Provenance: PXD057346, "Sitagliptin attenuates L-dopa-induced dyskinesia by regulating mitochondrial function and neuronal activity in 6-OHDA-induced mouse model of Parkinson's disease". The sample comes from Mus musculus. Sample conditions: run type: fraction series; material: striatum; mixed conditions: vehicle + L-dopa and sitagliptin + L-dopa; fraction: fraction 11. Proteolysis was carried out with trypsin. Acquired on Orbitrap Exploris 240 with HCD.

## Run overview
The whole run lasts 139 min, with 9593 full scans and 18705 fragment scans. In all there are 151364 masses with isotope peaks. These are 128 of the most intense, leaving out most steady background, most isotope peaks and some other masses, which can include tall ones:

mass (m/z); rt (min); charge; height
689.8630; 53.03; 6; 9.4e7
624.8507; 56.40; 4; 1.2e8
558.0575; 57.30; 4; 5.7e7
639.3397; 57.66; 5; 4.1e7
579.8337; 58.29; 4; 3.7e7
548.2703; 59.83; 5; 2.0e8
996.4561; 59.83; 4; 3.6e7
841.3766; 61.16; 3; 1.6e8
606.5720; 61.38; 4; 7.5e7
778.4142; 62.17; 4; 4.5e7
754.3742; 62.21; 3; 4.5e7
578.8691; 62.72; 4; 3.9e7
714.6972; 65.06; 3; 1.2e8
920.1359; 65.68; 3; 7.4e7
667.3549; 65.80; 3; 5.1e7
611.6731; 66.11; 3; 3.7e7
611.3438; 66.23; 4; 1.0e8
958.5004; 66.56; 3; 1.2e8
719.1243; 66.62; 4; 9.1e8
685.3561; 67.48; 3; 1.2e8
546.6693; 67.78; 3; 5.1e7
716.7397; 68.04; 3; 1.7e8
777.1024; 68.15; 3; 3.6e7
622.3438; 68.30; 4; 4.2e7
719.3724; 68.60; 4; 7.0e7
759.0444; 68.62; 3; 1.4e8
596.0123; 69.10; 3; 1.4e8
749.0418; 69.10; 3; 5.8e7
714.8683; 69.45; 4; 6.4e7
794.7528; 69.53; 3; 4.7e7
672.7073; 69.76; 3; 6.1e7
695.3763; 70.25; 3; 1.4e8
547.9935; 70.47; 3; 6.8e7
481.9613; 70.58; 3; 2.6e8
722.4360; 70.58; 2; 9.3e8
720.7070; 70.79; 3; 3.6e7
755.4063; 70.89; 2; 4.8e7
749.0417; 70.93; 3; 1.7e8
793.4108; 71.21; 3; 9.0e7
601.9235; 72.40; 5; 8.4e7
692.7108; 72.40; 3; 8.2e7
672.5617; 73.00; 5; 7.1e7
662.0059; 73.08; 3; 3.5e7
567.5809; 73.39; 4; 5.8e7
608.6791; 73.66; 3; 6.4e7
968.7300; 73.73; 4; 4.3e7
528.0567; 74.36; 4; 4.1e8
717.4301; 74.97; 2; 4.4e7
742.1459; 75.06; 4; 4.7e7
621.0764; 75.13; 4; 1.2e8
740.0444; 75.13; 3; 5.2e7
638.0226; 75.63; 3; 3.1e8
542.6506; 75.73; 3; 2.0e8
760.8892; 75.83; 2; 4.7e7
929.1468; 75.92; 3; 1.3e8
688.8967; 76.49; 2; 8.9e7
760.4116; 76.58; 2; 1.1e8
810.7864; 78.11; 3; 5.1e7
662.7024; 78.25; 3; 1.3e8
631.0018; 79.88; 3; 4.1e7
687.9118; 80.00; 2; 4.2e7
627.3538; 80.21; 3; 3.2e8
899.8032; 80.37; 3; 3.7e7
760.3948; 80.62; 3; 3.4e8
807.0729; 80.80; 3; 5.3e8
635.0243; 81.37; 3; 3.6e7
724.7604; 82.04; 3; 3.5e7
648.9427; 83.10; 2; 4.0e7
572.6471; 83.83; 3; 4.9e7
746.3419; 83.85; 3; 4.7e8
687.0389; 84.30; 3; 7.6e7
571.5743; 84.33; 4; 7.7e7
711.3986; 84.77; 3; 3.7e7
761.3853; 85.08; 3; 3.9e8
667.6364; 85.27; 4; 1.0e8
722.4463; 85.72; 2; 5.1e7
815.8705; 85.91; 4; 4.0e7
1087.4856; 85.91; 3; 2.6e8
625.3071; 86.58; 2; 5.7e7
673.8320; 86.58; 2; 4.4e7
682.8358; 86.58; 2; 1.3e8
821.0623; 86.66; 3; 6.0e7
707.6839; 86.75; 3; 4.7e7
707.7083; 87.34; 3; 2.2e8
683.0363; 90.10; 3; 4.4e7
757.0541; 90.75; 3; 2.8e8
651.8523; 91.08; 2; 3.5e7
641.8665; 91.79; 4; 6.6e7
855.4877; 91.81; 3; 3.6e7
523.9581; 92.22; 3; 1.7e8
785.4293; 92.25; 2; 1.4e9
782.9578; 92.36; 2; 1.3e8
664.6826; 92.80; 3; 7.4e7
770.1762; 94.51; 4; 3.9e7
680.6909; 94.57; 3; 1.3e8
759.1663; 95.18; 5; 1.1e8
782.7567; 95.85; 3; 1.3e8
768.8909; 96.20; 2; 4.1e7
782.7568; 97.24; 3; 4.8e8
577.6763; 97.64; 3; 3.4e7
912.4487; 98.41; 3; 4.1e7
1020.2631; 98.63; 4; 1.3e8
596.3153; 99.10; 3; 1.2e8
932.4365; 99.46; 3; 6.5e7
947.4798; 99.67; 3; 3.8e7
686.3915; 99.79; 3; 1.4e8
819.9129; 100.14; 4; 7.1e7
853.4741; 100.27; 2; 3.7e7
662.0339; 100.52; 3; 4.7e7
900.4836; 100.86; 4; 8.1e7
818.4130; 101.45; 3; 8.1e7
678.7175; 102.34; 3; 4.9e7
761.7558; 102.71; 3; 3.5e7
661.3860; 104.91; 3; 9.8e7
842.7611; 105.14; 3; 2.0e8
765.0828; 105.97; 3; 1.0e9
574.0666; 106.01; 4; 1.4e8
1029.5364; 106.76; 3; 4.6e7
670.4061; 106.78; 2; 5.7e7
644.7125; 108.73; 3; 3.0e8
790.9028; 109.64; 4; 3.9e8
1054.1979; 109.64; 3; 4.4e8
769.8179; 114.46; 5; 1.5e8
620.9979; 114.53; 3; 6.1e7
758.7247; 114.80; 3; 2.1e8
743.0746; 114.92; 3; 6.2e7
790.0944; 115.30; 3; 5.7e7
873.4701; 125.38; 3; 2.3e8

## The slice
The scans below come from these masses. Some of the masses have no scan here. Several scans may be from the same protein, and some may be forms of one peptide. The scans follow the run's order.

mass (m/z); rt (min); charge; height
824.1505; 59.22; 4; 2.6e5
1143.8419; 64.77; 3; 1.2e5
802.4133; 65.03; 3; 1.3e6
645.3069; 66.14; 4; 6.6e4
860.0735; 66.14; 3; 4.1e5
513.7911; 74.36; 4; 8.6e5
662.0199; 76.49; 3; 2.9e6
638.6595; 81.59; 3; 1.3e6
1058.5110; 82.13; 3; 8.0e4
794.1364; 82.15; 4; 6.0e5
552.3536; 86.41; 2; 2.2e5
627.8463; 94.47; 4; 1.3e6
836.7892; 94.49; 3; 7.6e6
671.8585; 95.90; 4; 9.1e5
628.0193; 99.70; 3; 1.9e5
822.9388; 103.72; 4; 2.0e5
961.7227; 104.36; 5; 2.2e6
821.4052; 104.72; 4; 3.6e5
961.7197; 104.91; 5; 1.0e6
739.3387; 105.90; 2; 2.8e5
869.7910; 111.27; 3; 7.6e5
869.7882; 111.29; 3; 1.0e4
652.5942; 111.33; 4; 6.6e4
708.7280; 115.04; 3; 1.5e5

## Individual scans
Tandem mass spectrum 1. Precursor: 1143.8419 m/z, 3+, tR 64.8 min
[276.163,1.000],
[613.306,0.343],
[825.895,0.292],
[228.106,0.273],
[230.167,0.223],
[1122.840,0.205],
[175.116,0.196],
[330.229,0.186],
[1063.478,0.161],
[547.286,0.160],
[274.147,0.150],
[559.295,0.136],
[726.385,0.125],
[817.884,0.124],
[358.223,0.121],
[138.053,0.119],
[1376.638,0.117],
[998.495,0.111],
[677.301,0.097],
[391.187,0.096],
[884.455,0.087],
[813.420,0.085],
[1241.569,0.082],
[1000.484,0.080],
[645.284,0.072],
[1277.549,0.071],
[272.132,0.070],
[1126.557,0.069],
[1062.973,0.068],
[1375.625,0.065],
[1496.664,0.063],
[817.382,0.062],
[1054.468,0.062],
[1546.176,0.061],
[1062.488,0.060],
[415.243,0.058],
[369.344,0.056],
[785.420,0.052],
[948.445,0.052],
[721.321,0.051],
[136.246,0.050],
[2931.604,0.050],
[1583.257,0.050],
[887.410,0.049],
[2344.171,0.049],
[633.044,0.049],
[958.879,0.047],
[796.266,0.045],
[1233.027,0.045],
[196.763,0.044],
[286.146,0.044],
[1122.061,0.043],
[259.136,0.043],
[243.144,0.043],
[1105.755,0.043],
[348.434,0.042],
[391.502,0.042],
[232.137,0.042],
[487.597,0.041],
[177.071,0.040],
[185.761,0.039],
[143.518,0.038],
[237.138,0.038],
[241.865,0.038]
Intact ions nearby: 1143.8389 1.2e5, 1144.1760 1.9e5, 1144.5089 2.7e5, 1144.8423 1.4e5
Explained peaks:
m/z 175.116: y1
m/z 230.167: intact tag
m/z 259.136: y2-NH3
m/z 272.132: internal-DR
m/z 274.147: y4++
m/z 276.163: y2
m/z 330.229: a1
m/z 358.223: b1
m/z 391.187: y3
m/z 415.243: b2
m/z 547.286: y4
m/z 613.306: b4-CH4SO
m/z 645.284: y5-NH3
m/z 677.301: b4
m/z 726.385: b5-CH4SO
m/z 813.420: b6-CH4SO
m/z 817.382: y13-NH3++
m/z 825.895: y13++
m/z 884.455: b7-CH4SO
m/z 887.410: y7-NH3
m/z 948.445: b7
m/z 998.495: b8-CH4SO
m/z 1000.484: y8-NH3
m/z 1054.468: y17-NH3++
m/z 1062.488: b8
m/z 1062.973: y17++
m/z 1063.478: y17++ isotope
m/z 1126.557: b9-CH4SO
m/z 1233.027: y20-NH3++
m/z 1241.569: b10-CH4SO
Likeliest peptide: (tmt)-QGM(ox)DLSANQDEETDQETFQLEIDRDTR
Conf.: 0.90
From: Fascin (Fscn1, Q61553)

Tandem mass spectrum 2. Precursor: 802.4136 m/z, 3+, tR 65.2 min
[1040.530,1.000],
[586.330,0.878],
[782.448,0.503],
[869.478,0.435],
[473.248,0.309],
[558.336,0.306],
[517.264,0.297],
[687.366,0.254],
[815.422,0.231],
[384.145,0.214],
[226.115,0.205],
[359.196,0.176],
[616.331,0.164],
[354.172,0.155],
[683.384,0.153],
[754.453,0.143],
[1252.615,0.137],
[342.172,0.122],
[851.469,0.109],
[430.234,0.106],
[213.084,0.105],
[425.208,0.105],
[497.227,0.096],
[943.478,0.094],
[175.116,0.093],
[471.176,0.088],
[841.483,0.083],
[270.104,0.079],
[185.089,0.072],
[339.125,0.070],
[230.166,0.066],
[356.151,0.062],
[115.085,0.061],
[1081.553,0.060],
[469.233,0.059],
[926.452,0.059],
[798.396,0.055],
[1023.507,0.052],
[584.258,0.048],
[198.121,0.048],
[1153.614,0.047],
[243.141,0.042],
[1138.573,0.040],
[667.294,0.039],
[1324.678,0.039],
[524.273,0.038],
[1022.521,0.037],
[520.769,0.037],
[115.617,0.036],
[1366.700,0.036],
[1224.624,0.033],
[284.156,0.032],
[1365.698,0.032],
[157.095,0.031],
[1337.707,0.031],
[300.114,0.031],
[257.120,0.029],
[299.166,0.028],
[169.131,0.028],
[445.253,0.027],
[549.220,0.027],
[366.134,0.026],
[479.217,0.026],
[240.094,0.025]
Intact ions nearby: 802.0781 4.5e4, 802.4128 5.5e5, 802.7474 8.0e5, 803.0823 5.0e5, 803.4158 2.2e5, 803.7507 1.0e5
Explained peaks:
m/z 157.095: internal-SP-CO
m/z 175.116: y1
m/z 185.089: internal-SP
m/z 198.121: internal-PQ-CO
m/z 213.084: internal-PD
m/z 226.115: internal-PQ
m/z 230.166: intact tag
m/z 257.120: internal-QQ
m/z 270.104: internal-PDG
m/z 284.156: internal-PVS
m/z 299.166: internal-QAV
m/z 300.114: internal-SPD
m/z 342.172: y3-NH3
m/z 354.172: internal-PQQ
m/z 359.196: y3
m/z 384.145: internal-PDGN
m/z 425.208: internal-PQQA
m/z 430.234: y4
m/z 445.253: a2
m/z 473.248: b2
m/z 497.227: internal-PDGNL
m/z 517.264: y5
m/z 520.769: y10++
m/z 524.273: internal-PQQAV
m/z 558.336: a3
m/z 586.330: b3
m/z 616.331: y6
m/z 683.384: b4
m/z 687.366: y7
m/z 754.453: a5
m/z 782.448: b5
m/z 798.396: y8-NH3
m/z 815.422: y8
m/z 841.483: a6
m/z 851.469: b6-H2O
m/z 869.478: b6
m/z 926.452: y9-NH3
m/z 943.478: y9
m/z 1022.521: y10-H2O
m/z 1023.507: y10-NH3
m/z 1040.530: y10
m/z 1081.553: b8
m/z 1138.573: b9
m/z 1153.614: y11
m/z 1224.624: a10
m/z 1252.615: b10
m/z 1324.678: y13
m/z 1337.707: a11
m/z 1365.698: b11
m/z 1366.700: b11 isotope
Likeliest peptide: (tmt)-ENLPVSPDGNLPQQAVSAPSR
Conf.: 0.99
From: Apoptosis-stimulating of p53 protein 2 (Tp53bp2, Q8CG79)

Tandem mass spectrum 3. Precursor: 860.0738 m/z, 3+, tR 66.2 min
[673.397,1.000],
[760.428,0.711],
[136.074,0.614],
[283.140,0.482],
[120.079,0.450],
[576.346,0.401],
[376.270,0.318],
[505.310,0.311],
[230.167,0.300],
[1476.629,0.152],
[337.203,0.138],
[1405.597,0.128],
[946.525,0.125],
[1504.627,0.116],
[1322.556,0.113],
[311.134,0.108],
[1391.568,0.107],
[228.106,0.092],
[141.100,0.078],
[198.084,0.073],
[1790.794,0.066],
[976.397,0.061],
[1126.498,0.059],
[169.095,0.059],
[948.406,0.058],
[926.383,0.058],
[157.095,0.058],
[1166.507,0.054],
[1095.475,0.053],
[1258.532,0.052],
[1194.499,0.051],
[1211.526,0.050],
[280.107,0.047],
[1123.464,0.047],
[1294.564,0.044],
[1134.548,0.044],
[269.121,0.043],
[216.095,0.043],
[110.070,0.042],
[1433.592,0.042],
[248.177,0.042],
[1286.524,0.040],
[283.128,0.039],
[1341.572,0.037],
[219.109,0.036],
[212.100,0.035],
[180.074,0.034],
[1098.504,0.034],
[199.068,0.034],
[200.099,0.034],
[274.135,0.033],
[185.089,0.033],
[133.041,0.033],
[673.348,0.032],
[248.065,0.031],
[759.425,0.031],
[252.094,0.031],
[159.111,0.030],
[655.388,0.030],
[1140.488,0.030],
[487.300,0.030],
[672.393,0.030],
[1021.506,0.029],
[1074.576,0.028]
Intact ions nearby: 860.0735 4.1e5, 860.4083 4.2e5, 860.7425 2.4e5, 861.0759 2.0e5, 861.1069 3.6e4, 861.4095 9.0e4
Explained peaks:
m/z 120.079: imm(F)
m/z 133.041: imm(C(cam))
m/z 136.074: imm(Y)
m/z 141.100: internal-PA-CO
m/z 157.095: internal-SP-CO
m/z 169.095: internal-PA
m/z 185.089: internal-SP
m/z 198.084: internal-QS-H2O
m/z 200.099: internal-AQ
m/z 216.095: internal-QS
m/z 219.109: internal-FA
m/z 230.167: intact tag
m/z 248.065: internal-SC(cam)
m/z 274.135: internal-SVS
m/z 283.140: a2
m/z 311.134: b2
m/z 337.203: y4++
m/z 376.270: y1
m/z 487.300: y2-H2O
m/z 505.310: y2
m/z 576.346: y3
m/z 655.388: y4-H2O
m/z 673.397: y4
m/z 760.428: y5
m/z 926.383: b8
m/z 946.525: y7
m/z 1074.576: y8
m/z 1098.504: a10
m/z 1126.498: b10
m/z 1134.548: y19++
m/z 1258.532: a11
m/z 1286.524: b11
m/z 1405.597: a12
m/z 1433.592: b12
m/z 1476.629: a13
m/z 1504.627: b13
Likeliest peptide: YFGGTEDRLSC(cam)FAQSVSPAEK(tmt)
Conf.: 0.99
From: Fascin (Fscn1, Q61553)

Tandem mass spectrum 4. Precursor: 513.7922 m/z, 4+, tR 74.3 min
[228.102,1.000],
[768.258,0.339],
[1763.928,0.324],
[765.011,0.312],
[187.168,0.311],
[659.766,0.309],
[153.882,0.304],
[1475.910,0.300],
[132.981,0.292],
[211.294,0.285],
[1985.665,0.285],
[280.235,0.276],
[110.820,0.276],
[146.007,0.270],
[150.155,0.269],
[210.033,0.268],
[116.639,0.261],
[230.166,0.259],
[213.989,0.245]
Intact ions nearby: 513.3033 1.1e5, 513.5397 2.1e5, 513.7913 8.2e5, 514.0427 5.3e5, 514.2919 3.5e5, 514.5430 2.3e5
Explained peaks: no assignments
Likeliest peptide: (tmt)-VLTELVSK(tmt)MRDM(ox)R
Conf.: 0.20
Competing matches: (tmt)-VLTELVSK(tmt)M(ox)RDMR (prob. 0.10); other (prob. 0.70)
From: Retinoic acid receptor RXR-beta (Rxrb, P28704), if the peptide is right

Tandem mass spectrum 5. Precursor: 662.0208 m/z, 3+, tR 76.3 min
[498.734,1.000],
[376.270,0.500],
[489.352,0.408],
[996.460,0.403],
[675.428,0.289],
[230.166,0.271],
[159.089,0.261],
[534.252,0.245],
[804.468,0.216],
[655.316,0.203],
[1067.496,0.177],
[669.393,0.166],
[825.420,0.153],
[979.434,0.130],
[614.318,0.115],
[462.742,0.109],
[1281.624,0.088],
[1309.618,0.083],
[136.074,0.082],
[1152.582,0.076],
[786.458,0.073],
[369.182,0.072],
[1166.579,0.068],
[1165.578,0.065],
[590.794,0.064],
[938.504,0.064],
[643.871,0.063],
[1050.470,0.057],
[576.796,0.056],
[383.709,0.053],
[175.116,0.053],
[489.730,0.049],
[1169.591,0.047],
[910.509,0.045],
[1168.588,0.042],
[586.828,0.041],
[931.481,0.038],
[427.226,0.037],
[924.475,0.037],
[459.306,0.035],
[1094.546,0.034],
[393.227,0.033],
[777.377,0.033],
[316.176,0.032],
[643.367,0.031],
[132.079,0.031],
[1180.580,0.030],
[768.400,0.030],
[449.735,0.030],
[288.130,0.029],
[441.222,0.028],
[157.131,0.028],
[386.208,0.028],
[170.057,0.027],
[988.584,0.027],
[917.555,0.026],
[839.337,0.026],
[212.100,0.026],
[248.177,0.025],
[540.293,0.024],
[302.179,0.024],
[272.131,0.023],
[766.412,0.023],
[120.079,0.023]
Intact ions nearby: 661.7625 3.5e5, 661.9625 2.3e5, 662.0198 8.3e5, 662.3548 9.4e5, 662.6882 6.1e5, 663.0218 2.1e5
Explained peaks:
m/z 136.074: imm(Y)
m/z 159.089: imm(W)
m/z 230.166: intact tag
m/z 316.176: b3++
m/z 376.270: y1
m/z 441.222: b5++
m/z 489.352: y2
m/z 489.730: b6-H2O++
m/z 498.734: b6++
m/z 534.252: b7++
m/z 590.794: b8++
m/z 614.318: b3-NH3
m/z 655.316: b9++
m/z 675.428: y3
m/z 777.377: b4-NH3
m/z 786.458: y4-H2O
m/z 804.468: y4
m/z 917.555: y5
m/z 979.434: b6-NH3
m/z 988.584: y6
m/z 996.460: b6
m/z 1050.470: b7-NH3
m/z 1067.496: b7
m/z 1152.582: a8
m/z 1180.580: b8
m/z 1281.624: a9
m/z 1309.618: b9
Likeliest peptide: (tmt)-RMNYSDAIEWLK(tmt)
Conf.: 0.99
From: Asparagine--tRNA ligase, cytoplasmic (Nars1, Q8BP47)

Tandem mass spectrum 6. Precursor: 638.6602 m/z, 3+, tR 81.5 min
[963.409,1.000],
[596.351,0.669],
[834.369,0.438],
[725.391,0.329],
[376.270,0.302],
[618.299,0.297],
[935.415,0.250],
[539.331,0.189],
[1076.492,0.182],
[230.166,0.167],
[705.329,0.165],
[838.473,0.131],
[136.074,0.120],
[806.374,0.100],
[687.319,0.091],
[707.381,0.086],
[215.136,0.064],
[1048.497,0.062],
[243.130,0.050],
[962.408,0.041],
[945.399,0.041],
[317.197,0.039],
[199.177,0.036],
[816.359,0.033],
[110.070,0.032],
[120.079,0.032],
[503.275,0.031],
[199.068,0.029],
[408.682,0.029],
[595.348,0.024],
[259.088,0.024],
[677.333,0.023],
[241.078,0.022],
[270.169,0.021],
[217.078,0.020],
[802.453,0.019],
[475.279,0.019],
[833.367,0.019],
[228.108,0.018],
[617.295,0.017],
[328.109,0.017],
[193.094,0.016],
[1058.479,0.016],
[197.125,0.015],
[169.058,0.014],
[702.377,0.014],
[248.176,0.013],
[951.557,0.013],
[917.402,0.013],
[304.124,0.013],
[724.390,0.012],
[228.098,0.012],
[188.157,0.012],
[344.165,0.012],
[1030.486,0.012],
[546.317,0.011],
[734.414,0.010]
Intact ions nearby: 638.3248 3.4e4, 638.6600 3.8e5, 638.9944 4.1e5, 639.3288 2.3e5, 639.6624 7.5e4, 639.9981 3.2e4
Explained peaks:
m/z 136.074: imm(Y)
m/z 199.068: internal-SE-H2O
m/z 215.136: internal-EI-CO
m/z 217.078: internal-SE
m/z 230.166: intact tag
m/z 241.078: internal-EE-H2O
m/z 243.130: internal-EI
m/z 259.088: internal-EE
m/z 270.169: y2++
m/z 317.197: b1
m/z 376.270: y1
m/z 475.279: a2
m/z 503.275: b2
m/z 539.331: y2
m/z 596.351: y3
m/z 618.299: b3
m/z 677.333: a4
m/z 687.319: b4-H2O
m/z 705.329: b4
m/z 707.381: y4-H2O
m/z 725.391: y4
m/z 806.374: a5
m/z 816.359: b5-H2O
m/z 834.369: b5
m/z 838.473: y5
m/z 935.415: a6
m/z 945.399: b6-H2O
m/z 951.557: y6
m/z 963.409: b6
m/z 1048.497: a7
m/z 1058.479: b7-H2O
m/z 1076.492: b7
Likeliest peptide: (tmt)-SWDSEEILEGYK(tmt)
Conf.: 0.99
From: Asparagine--tRNA ligase, cytoplasmic (Nars1, Q8BP47)

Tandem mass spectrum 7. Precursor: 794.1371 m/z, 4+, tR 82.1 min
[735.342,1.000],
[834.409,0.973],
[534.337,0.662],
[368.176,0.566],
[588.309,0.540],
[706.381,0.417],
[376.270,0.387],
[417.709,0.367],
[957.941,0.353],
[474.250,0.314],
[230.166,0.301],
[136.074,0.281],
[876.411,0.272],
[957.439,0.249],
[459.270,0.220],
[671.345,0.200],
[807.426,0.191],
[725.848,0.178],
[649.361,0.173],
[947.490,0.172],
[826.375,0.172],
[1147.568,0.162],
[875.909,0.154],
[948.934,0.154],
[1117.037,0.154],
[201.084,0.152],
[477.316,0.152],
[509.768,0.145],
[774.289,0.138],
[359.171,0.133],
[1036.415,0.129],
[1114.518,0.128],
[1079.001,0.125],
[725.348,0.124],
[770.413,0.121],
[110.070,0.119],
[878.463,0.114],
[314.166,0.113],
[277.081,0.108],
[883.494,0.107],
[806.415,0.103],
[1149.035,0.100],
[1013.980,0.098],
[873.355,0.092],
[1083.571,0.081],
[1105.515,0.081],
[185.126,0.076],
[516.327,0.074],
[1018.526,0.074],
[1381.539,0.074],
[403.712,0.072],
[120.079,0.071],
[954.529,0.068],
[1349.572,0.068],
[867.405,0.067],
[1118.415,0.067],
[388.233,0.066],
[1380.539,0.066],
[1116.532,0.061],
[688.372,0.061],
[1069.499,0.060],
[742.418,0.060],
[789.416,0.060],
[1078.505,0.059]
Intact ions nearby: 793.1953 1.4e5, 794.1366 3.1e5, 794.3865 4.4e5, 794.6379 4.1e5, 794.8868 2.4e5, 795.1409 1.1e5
Explained peaks:
m/z 136.074: imm(Y)
m/z 185.126: internal-LA
m/z 201.084: internal-AE
m/z 230.166: intact tag
m/z 277.081: internal-EM(ox)
m/z 314.166: internal-LAE
m/z 376.270: y1
m/z 388.233: b2
m/z 459.270: b3
m/z 477.316: y2
m/z 516.327: y3-H2O
m/z 534.337: y3
m/z 588.309: b4
m/z 649.361: y4
m/z 671.345: b5-CH4SO
m/z 688.372: y5-H2O
m/z 706.381: y5
m/z 725.348: y12++
m/z 725.848: y12++ isotope
m/z 735.342: b5
m/z 770.413: b6-CH4SO
m/z 789.416: y6-H2O
m/z 806.415: a6
m/z 807.426: y6
m/z 826.375: y14++
m/z 834.409: b6
m/z 875.909: y15++
m/z 876.411: y15++ isotope
m/z 878.463: y7
m/z 883.494: b7-CH4SO
m/z 947.490: b7
m/z 948.934: y16-NH3++
m/z 954.529: b8-CH4SO
m/z 957.439: y16++
m/z 957.941: y16++ isotope
m/z 1013.980: y17++
m/z 1018.526: b8
m/z 1069.499: y18-H2O++
m/z 1078.505: y18++
m/z 1079.001: y18++ isotope
m/z 1083.571: b9-CH4SO
m/z 1105.515: y19-NH3++
m/z 1147.568: b9
Likeliest peptide: (tmt)-GTAEM(ox)VLAELYVSDREGNDATGDGTK(tmt)
Conf.: 0.99
From: Asparagine--tRNA ligase, cytoplasmic (Nars1, Q8BP47)

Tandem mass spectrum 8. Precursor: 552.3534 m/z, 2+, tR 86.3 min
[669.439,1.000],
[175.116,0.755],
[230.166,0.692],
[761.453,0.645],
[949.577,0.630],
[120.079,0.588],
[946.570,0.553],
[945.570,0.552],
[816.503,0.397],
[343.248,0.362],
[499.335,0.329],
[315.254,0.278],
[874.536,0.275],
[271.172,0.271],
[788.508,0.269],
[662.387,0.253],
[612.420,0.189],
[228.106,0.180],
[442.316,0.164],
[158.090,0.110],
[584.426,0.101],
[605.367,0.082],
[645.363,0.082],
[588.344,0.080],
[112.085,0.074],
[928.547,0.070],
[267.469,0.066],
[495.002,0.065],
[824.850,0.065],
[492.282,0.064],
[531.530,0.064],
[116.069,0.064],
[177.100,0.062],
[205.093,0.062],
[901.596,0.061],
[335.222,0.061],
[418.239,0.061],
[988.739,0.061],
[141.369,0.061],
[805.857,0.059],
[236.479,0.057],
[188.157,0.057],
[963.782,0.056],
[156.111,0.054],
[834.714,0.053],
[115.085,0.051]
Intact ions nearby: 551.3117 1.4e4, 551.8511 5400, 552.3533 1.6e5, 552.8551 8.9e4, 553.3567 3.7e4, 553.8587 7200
Explained peaks:
m/z 112.085: imm(R-NH3)
m/z 120.079: imm(F)
m/z 158.090: y1-NH3
m/z 175.116: y1
m/z 177.100: internal-GF-CO
m/z 205.093: internal-GF
m/z 230.166: intact tag
m/z 271.172: y2-NH3
m/z 315.254: a1
m/z 343.248: b1
m/z 418.239: y3-NH3
m/z 442.316: b2
m/z 492.282: y4
m/z 499.335: b3
m/z 584.426: a4
m/z 588.344: y5-NH3
m/z 605.367: y5
m/z 612.420: b4
m/z 645.363: y6-NH3
m/z 662.387: y6
m/z 669.439: b5
m/z 761.453: y7
m/z 788.508: a6
m/z 816.503: b6
Likeliest peptide: (tmt)-IVGLGFLR
Conf.: 0.99
From: Lysosomal cholesterol signaling protein (Gpr155, A2AWR3)

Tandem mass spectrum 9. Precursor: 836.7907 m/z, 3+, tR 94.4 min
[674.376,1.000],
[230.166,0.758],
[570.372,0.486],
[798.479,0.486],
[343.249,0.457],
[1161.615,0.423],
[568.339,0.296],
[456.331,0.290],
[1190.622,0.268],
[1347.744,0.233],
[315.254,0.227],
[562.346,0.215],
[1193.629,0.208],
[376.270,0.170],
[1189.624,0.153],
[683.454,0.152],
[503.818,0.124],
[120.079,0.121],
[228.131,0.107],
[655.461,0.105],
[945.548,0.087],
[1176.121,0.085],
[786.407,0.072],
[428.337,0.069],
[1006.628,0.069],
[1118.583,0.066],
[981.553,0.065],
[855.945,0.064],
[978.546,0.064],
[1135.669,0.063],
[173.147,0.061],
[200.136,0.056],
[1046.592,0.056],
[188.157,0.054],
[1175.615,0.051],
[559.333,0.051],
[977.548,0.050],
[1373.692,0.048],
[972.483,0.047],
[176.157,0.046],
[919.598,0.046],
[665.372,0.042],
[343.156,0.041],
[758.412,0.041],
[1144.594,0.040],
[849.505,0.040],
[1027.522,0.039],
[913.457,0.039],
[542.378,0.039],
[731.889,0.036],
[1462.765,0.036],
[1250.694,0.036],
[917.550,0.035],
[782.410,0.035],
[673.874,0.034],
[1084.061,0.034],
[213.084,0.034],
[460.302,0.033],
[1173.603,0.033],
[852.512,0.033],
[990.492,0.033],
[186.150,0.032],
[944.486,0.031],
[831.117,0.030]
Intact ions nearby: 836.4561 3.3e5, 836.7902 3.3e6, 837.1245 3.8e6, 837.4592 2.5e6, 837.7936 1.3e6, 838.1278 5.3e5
Explained peaks:
m/z 120.079: imm(F)
m/z 200.136: internal-IN-CO
m/z 213.084: internal-DP
m/z 228.131: internal-IN
m/z 230.166: intact tag
m/z 315.254: a1
m/z 343.156: internal-NID
m/z 343.249: b1
m/z 376.270: y1
m/z 428.337: a2
m/z 456.331: b2
m/z 460.302: y3++
m/z 503.818: y4++
m/z 542.378: a3
m/z 559.333: y5-H2O++
m/z 562.346: y2
m/z 568.339: y5++
m/z 570.372: b3
m/z 655.461: a4
m/z 665.372: y7-H2O++
m/z 674.376: y7++
m/z 683.454: b4
m/z 731.889: y8++
m/z 782.410: y9++
m/z 786.407: internal-PDESK(tmt)
m/z 798.479: b5
m/z 831.117: precursor-NH3+++
m/z 855.945: y10++
m/z 913.457: y11++
m/z 917.550: a6
m/z 919.598: y3
m/z 945.548: b6
m/z 972.483: internal-PDESK(tmt)W
m/z 1006.628: y4
m/z 1046.592: b7
m/z 1135.669: y5
m/z 1144.594: b8-NH3
m/z 1161.615: b8
m/z 1250.694: y6
m/z 1347.744: y7
m/z 1373.692: b10
m/z 1462.765: y8
Likeliest peptide: (tmt)-LINIDFTDPDESK(tmt)WK(tmt)
Conf.: 0.99
From: Prolyl endopeptidase (Prep, Q9QUR6)

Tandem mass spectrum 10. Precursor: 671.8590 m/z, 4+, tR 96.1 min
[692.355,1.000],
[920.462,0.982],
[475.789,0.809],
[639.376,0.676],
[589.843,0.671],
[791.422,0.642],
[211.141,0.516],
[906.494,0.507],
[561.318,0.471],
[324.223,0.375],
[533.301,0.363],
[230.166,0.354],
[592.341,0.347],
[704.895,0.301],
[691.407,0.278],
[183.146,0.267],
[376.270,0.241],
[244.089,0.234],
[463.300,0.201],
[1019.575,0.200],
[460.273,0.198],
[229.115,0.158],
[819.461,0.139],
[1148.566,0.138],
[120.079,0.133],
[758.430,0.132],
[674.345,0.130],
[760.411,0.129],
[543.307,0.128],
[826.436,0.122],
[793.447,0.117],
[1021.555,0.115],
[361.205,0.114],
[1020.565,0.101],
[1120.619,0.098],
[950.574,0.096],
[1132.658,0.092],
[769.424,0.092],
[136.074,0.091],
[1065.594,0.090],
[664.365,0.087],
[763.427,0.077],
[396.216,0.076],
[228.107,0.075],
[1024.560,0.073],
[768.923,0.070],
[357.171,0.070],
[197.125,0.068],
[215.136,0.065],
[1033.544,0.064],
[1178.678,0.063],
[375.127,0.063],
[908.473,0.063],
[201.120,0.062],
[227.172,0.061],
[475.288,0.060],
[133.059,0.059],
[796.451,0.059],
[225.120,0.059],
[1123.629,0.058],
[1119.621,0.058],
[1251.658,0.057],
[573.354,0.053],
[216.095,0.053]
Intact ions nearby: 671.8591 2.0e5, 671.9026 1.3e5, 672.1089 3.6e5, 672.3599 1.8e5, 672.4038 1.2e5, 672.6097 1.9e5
Explained peaks:
m/z 201.120: internal-VT
m/z 216.095: internal-DQ-CO
m/z 229.115: internal-VE
m/z 230.166: intact tag
m/z 244.089: internal-DQ
m/z 357.171: internal-IDQ
m/z 361.205: b1
m/z 375.127: internal-DQM
m/z 376.270: y1
m/z 460.273: b2
m/z 475.789: y4++
m/z 533.301: y5++
m/z 543.307: b3-H2O
m/z 561.318: b3
m/z 589.843: y6++
m/z 639.376: y7++
m/z 664.365: a4
m/z 674.345: b4-H2O
m/z 692.355: b4
m/z 704.895: y8++
m/z 760.411: y9-NH3++
m/z 763.427: a5
m/z 768.923: y9++
m/z 769.424: y9++ isotope
m/z 791.422: b5
m/z 826.436: y10++
m/z 920.462: b6
m/z 950.574: y4
m/z 1033.544: b7
m/z 1065.594: y5
m/z 1148.566: b8
m/z 1178.678: y6
Likeliest peptide: (tmt)-MVTMVEIDQMVIDGC(cam)K(tmt)K(tmt)
Conf.: 0.99
From: Spermine synthase (Sms, P97355)

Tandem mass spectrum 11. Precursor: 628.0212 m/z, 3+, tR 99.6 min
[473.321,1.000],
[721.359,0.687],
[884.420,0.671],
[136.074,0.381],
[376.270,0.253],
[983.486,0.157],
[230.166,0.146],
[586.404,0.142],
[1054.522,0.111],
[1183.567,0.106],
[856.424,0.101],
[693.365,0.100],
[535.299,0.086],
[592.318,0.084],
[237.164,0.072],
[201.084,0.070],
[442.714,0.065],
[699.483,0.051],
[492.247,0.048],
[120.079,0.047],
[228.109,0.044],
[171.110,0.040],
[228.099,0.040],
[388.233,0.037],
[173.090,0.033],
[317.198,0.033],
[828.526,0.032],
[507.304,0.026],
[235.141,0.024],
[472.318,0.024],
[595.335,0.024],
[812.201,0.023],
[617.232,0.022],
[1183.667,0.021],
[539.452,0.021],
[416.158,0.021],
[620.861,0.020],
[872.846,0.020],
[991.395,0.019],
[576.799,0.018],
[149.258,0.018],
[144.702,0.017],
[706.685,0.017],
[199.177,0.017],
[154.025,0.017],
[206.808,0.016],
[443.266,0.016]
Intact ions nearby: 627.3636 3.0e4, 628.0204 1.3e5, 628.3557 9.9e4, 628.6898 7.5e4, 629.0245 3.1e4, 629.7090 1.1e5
Explained peaks:
m/z 120.079: imm(F)
m/z 136.074: imm(Y)
m/z 171.110: internal-VA
m/z 173.090: internal-AE-CO
m/z 201.084: internal-AE
m/z 230.166: intact tag
m/z 237.164: y2++
m/z 317.198: b1
m/z 376.270: y1
m/z 388.233: b2
m/z 473.321: y2
m/z 507.304: a3
m/z 535.299: b3
m/z 586.404: y3
m/z 592.318: b4
m/z 693.365: a5
m/z 699.483: y4
m/z 721.359: b5
m/z 828.526: y5
m/z 856.424: a6
m/z 884.420: b6
m/z 983.486: b7
m/z 1054.522: b8
m/z 1183.567: b9
Likeliest peptide: (tmt)-SAFGEYVAEILPK(tmt)
Conf.: 0.99
From: NADH dehydrogenase [ubiquinone] iron-sulfur protein 3, mitochondrial (Ndufs3, Q9DCT2)

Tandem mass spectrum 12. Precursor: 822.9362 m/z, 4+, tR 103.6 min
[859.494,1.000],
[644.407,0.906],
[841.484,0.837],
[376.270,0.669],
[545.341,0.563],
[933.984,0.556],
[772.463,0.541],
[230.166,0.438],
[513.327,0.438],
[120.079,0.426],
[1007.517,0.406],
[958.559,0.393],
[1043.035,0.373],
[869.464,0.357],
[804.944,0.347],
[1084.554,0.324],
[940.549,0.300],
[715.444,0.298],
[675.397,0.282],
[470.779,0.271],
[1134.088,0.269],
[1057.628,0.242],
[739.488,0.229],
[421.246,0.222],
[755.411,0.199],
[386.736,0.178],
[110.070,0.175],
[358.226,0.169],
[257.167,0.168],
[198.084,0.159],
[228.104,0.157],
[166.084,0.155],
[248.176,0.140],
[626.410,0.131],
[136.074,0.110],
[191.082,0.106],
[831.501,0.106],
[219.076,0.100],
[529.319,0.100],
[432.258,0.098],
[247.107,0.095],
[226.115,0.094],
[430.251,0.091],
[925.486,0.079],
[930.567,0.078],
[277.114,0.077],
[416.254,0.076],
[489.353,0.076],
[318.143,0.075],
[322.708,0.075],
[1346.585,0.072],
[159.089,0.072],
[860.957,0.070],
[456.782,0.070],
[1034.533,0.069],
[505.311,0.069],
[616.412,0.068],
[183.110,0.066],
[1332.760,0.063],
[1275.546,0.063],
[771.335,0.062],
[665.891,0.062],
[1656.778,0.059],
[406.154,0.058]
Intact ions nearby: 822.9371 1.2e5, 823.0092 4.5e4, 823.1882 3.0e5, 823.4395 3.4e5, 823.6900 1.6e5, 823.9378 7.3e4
Explained peaks:
m/z 110.070: imm(H)
m/z 120.079: imm(F)
m/z 191.082: internal-M(ox)A-CO
m/z 219.076: internal-M(ox)A
m/z 230.166: intact tag
m/z 247.107: internal-VM(ox)
m/z 257.167: y2++
m/z 277.114: internal-FE
m/z 318.143: internal-VM(ox)A
m/z 376.270: y1
m/z 406.154: internal-FEE
m/z 432.258: b2
m/z 513.327: y2
m/z 545.341: b3
m/z 616.412: a4
m/z 626.410: y3
m/z 644.407: b4
m/z 675.397: y9++
m/z 715.444: b5
m/z 739.488: y4
m/z 755.411: y10++
m/z 772.463: b6
m/z 804.944: y11++
m/z 831.501: a7
m/z 841.484: b7-H2O
m/z 859.494: b7
m/z 860.957: y12-NH3++
m/z 869.464: y12++
m/z 930.567: a8
m/z 933.984: y13++
m/z 940.549: b8-H2O
m/z 958.559: b8
m/z 1007.517: y14++
m/z 1043.035: y15++
m/z 1057.628: b9
m/z 1332.760: y9-NH3
Likeliest peptide: (tmt)-TTLVAGSVVM(ox)AFEEVC(cam)PERIDLIHK(tmt)
Conf.: 0.99
From: AP-3 complex subunit beta-2 (Ap3b2, Q9JME5)

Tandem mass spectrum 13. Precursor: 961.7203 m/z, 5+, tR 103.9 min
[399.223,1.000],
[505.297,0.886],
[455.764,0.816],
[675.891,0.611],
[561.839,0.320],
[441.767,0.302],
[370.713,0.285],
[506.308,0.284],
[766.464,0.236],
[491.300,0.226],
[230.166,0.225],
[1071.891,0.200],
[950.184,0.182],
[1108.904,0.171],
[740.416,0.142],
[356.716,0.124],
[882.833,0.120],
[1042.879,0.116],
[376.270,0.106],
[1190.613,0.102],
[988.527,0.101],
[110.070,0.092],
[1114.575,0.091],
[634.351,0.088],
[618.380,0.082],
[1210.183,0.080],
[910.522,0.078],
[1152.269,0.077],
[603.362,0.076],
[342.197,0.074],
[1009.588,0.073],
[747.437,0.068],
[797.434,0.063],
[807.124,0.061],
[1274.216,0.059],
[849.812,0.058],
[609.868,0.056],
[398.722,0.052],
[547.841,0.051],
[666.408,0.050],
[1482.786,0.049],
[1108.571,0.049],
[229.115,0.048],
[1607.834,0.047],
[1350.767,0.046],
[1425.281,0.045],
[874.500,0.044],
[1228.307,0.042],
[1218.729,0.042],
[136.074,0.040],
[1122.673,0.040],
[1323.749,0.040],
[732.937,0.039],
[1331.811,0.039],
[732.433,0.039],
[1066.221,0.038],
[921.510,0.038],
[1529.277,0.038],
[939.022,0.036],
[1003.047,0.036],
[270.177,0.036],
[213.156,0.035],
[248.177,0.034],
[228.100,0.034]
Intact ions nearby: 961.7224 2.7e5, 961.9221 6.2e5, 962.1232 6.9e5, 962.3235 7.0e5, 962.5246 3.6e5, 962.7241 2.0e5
Explained peaks:
m/z 110.070: imm(H)
m/z 136.074: imm(Y)
m/z 213.156: internal-LV
m/z 229.115: internal-LD
m/z 230.166: intact tag
m/z 270.177: internal-GLV
m/z 342.197: internal-LLD
m/z 370.713: b4++
m/z 376.270: y1
m/z 399.223: b5++
m/z 455.764: b6++
m/z 505.297: b7++
m/z 506.308: b2
m/z 561.839: b8++
m/z 603.362: b3
m/z 609.868: y6++
m/z 618.380: b9++
m/z 634.351: y3
m/z 666.408: y7++
m/z 675.891: b10++
m/z 732.433: b11++
m/z 732.937: b11++ isotope
m/z 740.416: b4
m/z 747.437: y4
m/z 766.464: y9++
m/z 797.434: b5
m/z 807.124: y15+++
m/z 849.812: y16+++
m/z 874.500: y11++
m/z 882.833: y17+++
m/z 910.522: b6
m/z 921.510: b14++
m/z 939.022: y12++
m/z 950.184: y19+++
m/z 988.527: y20+++
m/z 1003.047: y13++
m/z 1009.588: b7
m/z 1042.879: y21+++
m/z 1071.891: y22+++
m/z 1114.575: y23+++
m/z 1122.673: b8
m/z 1152.269: y24+++
m/z 1190.613: y25+++
m/z 1210.183: y15++
m/z 1218.729: y6
m/z 1228.307: y26+++
m/z 1274.216: y16++
m/z 1323.749: y17++
m/z 1331.811: y7
m/z 1350.767: b10
Likeliest peptide: (tmt)-IYPHGLVLLDLQSYDSDVQGK(tmt)QETDSLLNK(tmt)IEEK(tmt)
Conf.: 0.99
From: Spermine synthase (Sms, P97355)

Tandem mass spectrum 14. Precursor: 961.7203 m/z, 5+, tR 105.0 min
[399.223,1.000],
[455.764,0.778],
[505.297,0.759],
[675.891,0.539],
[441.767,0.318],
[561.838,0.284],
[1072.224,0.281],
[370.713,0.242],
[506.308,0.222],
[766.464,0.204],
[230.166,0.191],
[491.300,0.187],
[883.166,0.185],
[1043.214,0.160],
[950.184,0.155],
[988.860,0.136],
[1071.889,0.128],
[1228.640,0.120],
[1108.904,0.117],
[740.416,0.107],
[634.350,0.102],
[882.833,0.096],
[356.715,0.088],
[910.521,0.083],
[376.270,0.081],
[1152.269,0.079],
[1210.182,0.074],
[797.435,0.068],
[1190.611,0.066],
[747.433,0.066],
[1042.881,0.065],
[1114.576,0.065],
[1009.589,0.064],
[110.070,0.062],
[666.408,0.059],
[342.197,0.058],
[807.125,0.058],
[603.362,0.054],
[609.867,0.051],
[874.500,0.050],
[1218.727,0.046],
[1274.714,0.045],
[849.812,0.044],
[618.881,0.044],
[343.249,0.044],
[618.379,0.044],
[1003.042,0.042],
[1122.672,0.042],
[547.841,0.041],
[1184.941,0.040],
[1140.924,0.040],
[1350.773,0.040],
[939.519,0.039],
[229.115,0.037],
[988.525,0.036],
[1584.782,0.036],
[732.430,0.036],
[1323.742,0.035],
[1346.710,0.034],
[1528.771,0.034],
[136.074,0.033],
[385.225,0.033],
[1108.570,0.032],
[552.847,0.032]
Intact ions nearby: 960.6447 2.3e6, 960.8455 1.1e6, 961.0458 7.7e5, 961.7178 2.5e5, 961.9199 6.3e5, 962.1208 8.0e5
Same precursor as scan 13. The peaks in common include that scan's y17+++, y19+++, y20+++, y21+++, y22+++, y23+++, y24+++ and y25+++.
Explained peaks:
m/z 110.070: imm(H)
m/z 136.074: imm(Y)
m/z 229.115: internal-LD
m/z 230.166: intact tag
m/z 342.197: internal-LLD
m/z 343.249: b1
m/z 370.713: b4++
m/z 376.270: y1
m/z 399.223: b5++
m/z 455.764: b6++
m/z 505.297: b7++
m/z 506.308: b2
m/z 552.847: y5++
m/z 561.838: b8++
m/z 603.362: b3
m/z 609.867: y6++
m/z 618.379: b9++
m/z 618.881: b9++ isotope
m/z 634.350: y3
m/z 666.408: y7++
m/z 675.891: b10++
m/z 732.430: b11++
m/z 740.416: b4
m/z 747.433: y4
m/z 766.464: y9++
m/z 797.435: b5
m/z 807.125: y15+++
m/z 849.812: y16+++
m/z 874.500: y11++
m/z 882.833: y17+++
m/z 883.166: y17+++ isotope
m/z 910.521: b6
m/z 950.184: y19+++
m/z 988.525: y20+++
m/z 1003.042: y13++
m/z 1009.589: b7
m/z 1042.881: y21+++
m/z 1043.214: y21+++ isotope
m/z 1071.889: y22+++
m/z 1072.224: y22+++ isotope
m/z 1114.576: y23+++
m/z 1122.672: b8
m/z 1152.269: y24+++
m/z 1190.611: y25+++
m/z 1210.182: y15++
m/z 1218.727: y6
m/z 1323.742: y17++
m/z 1350.773: b10
Likeliest peptide: (tmt)-IYPHGLVLLDLQSYDSDVQGK(tmt)QETDSLLNK(tmt)IEEK(tmt)
Conf.: 0.99
From: Spermine synthase (Sms, P97355)

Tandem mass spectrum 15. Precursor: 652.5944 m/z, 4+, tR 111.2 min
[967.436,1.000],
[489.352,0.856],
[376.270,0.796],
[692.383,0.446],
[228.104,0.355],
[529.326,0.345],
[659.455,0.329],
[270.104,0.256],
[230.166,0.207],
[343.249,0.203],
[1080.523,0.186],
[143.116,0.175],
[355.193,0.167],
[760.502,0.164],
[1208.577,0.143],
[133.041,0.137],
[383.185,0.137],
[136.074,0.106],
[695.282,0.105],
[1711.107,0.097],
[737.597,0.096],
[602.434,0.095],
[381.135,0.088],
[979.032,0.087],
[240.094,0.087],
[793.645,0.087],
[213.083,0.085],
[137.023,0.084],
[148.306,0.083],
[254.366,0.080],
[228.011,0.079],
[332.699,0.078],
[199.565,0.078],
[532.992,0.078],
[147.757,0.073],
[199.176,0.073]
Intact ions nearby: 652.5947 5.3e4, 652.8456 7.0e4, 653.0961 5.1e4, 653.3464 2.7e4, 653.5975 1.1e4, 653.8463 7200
Explained peaks:
m/z 133.041: imm(C(cam))
m/z 136.074: imm(Y)
m/z 213.083: internal-PN(deam)
m/z 230.166: intact tag
m/z 270.104: internal-PN(deam)G
m/z 343.249: b1
m/z 376.270: y1
m/z 383.185: internal-PN(deam)GI
m/z 489.352: y2
m/z 529.326: b2
m/z 602.434: y3
m/z 659.455: y4
m/z 692.383: b3
m/z 760.502: y5
m/z 967.436: b5
m/z 1080.523: b6
m/z 1208.577: b7
Likeliest peptide: (tmt)-LWYC(cam)DLQQEPN(deam)GITGILK(tmt)
Conf.: 0.85
Competing matches: other (prob. 0.15)
From: Prolyl endopeptidase (Prep, Q9QUR6)

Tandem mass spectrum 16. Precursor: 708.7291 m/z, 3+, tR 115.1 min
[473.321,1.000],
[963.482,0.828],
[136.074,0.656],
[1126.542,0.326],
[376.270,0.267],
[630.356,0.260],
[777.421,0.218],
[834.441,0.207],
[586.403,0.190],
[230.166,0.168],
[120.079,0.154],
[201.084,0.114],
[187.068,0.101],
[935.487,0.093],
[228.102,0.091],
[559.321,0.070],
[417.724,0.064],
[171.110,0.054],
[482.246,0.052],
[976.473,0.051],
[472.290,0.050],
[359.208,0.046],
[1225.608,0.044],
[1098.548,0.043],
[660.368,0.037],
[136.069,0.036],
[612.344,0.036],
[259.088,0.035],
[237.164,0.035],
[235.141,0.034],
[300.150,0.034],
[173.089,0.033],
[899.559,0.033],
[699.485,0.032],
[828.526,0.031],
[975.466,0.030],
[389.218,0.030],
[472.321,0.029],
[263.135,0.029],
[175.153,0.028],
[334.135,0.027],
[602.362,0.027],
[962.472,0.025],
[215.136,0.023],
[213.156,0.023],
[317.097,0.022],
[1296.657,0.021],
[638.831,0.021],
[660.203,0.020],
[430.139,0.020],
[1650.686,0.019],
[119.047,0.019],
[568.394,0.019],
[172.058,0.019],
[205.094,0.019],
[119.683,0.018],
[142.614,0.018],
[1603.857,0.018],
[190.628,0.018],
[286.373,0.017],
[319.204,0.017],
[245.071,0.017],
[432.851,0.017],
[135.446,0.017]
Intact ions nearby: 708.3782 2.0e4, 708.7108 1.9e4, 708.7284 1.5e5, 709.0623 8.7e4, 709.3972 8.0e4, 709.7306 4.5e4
Compared with scan 11, the neutral mass is about 242.12 Da heavier. Shared peaks include scan 11's y1, y2, y2++, y3, y4 and y5. Moved by the same mass: that scan's b1 to 559.321 (b3 here), b2 to 630.356 (b4 here), b3 to 777.421 (b5 here), b4 to 834.441 (b6 here), b5 to 963.482 (b7 here).
Explained peaks:
m/z 120.079: imm(F)
m/z 136.074: imm(Y)
m/z 171.110: internal-VA
m/z 173.089: internal-AE-CO
m/z 187.068: internal-GE
m/z 201.084: internal-AE
m/z 205.094: internal-FG
m/z 230.166: intact tag
m/z 235.141: internal-YV-CO
m/z 237.164: y2++
m/z 263.135: internal-YV
m/z 300.150: internal-VAE
m/z 334.135: internal-FGE
m/z 359.208: b1
m/z 376.270: y1
m/z 472.290: b2
m/z 473.321: y2
m/z 559.321: b3
m/z 568.394: y3-H2O
m/z 586.403: y3
m/z 602.362: a4
m/z 612.344: b4-H2O
m/z 630.356: b4
m/z 699.485: y4
m/z 777.421: b5
m/z 828.526: y5
m/z 834.441: b6
m/z 899.559: y6
m/z 935.487: a7
m/z 963.482: b7
m/z 1098.548: a8
m/z 1126.542: b8
m/z 1225.608: b9
m/z 1296.657: b10
Likeliest peptide: (tmt)-Q(deam)LSAFGEYVAEILPK(tmt)
Conf.: 0.99
From: NADH dehydrogenase [ubiquinone] iron-sulfur protein 3, mitochondrial (Ndufs3, Q9DCT2)

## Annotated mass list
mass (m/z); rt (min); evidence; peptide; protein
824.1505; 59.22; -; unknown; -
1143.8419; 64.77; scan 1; (tmt)-QGM(ox)DLSANQDEETDQETFQLEIDRDTR; Fscn1
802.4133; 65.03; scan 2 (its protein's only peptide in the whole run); (tmt)-ENLPVSPDGNLPQQAVSAPSR; Tp53bp2 (rests on one peptide)
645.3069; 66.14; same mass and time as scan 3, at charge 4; YFGGTEDRLSC(cam)FAQSVSPAEK(tmt); Fscn1
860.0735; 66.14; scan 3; YFGGTEDRLSC(cam)FAQSVSPAEK(tmt); Fscn1
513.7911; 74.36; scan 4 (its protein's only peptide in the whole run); (tmt)-VLTELVSK(tmt)MRDM(ox)R (only a guess); Rxrb, if the peptide is right (rests on one peptide)
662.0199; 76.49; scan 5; (tmt)-RMNYSDAIEWLK(tmt); Nars1
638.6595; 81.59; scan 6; (tmt)-SWDSEEILEGYK(tmt); Nars1
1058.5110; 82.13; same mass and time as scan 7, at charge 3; (tmt)-GTAEM(ox)VLAELYVSDREGNDATGDGTK(tmt); Nars1
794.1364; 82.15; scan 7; (tmt)-GTAEM(ox)VLAELYVSDREGNDATGDGTK(tmt); Nars1
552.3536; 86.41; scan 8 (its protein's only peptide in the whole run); (tmt)-IVGLGFLR; Gpr155 (rests on one peptide)
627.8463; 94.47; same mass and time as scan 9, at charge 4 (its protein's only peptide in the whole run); (tmt)-LINIDFTDPDESK(tmt)WK(tmt); Prep (rests on one peptide)
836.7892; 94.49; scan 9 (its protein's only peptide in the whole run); (tmt)-LINIDFTDPDESK(tmt)WK(tmt); Prep (rests on one peptide)
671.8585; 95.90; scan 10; (tmt)-MVTMVEIDQMVIDGC(cam)K(tmt)K(tmt); Sms
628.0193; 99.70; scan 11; (tmt)-SAFGEYVAEILPK(tmt); Ndufs3
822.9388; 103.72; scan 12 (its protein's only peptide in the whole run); (tmt)-TTLVAGSVVM(ox)AFEEVC(cam)PERIDLIHK(tmt); Ap3b2 (rests on one peptide)
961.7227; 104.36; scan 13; (tmt)-IYPHGLVLLDLQSYDSDVQGK(tmt)QETDSLLNK(tmt)IEEK(tmt); Sms
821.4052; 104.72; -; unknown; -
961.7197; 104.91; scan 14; (tmt)-IYPHGLVLLDLQSYDSDVQGK(tmt)QETDSLLNK(tmt)IEEK(tmt); Sms
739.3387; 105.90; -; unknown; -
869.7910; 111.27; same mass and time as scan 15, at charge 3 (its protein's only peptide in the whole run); (tmt)-LWYC(cam)DLQQEPN(deam)GITGILK(tmt); Prep (rests on one peptide)
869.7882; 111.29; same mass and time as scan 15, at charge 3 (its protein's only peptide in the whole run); (tmt)-LWYC(cam)DLQQEPN(deam)GITGILK(tmt); Prep (rests on one peptide)
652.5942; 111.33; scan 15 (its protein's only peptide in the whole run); (tmt)-LWYC(cam)DLQQEPN(deam)GITGILK(tmt); Prep (rests on one peptide)
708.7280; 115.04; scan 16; (tmt)-Q(deam)LSAFGEYVAEILPK(tmt); Ndufs3

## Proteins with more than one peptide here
- Scans 1 and 3: 2 peptides of Fascin (Fscn1, Q61553). These scans cover residues 111-131 and 277-303 of its 493 residues.
- Scans 5, 6 and 7: 3 peptides of Asparagine--tRNA ligase, cytoplasmic (Nars1, Q8BP47). These scans cover residues 8-33, 401-412 and 490-501 of its 559 residues.
- Scans 9 and 15: 2 peptides of Prolyl endopeptidase (Prep, Q9QUR6). These scans cover residues 261-278 and 313-327 of its 710 residues.
- Scans 10, 13 and 14: 2 peptides of Spermine synthase (Sms, P97355). These scans cover residues 63-96 and 215-231 of its 366 residues.
- Scans 11 and 16: 2 peptides of NADH dehydrogenase [ubiquinone] iron-sulfur protein 3, mitochondrial (Ndufs3, Q9DCT2). These scans cover residues 56-70 of its 263 residues.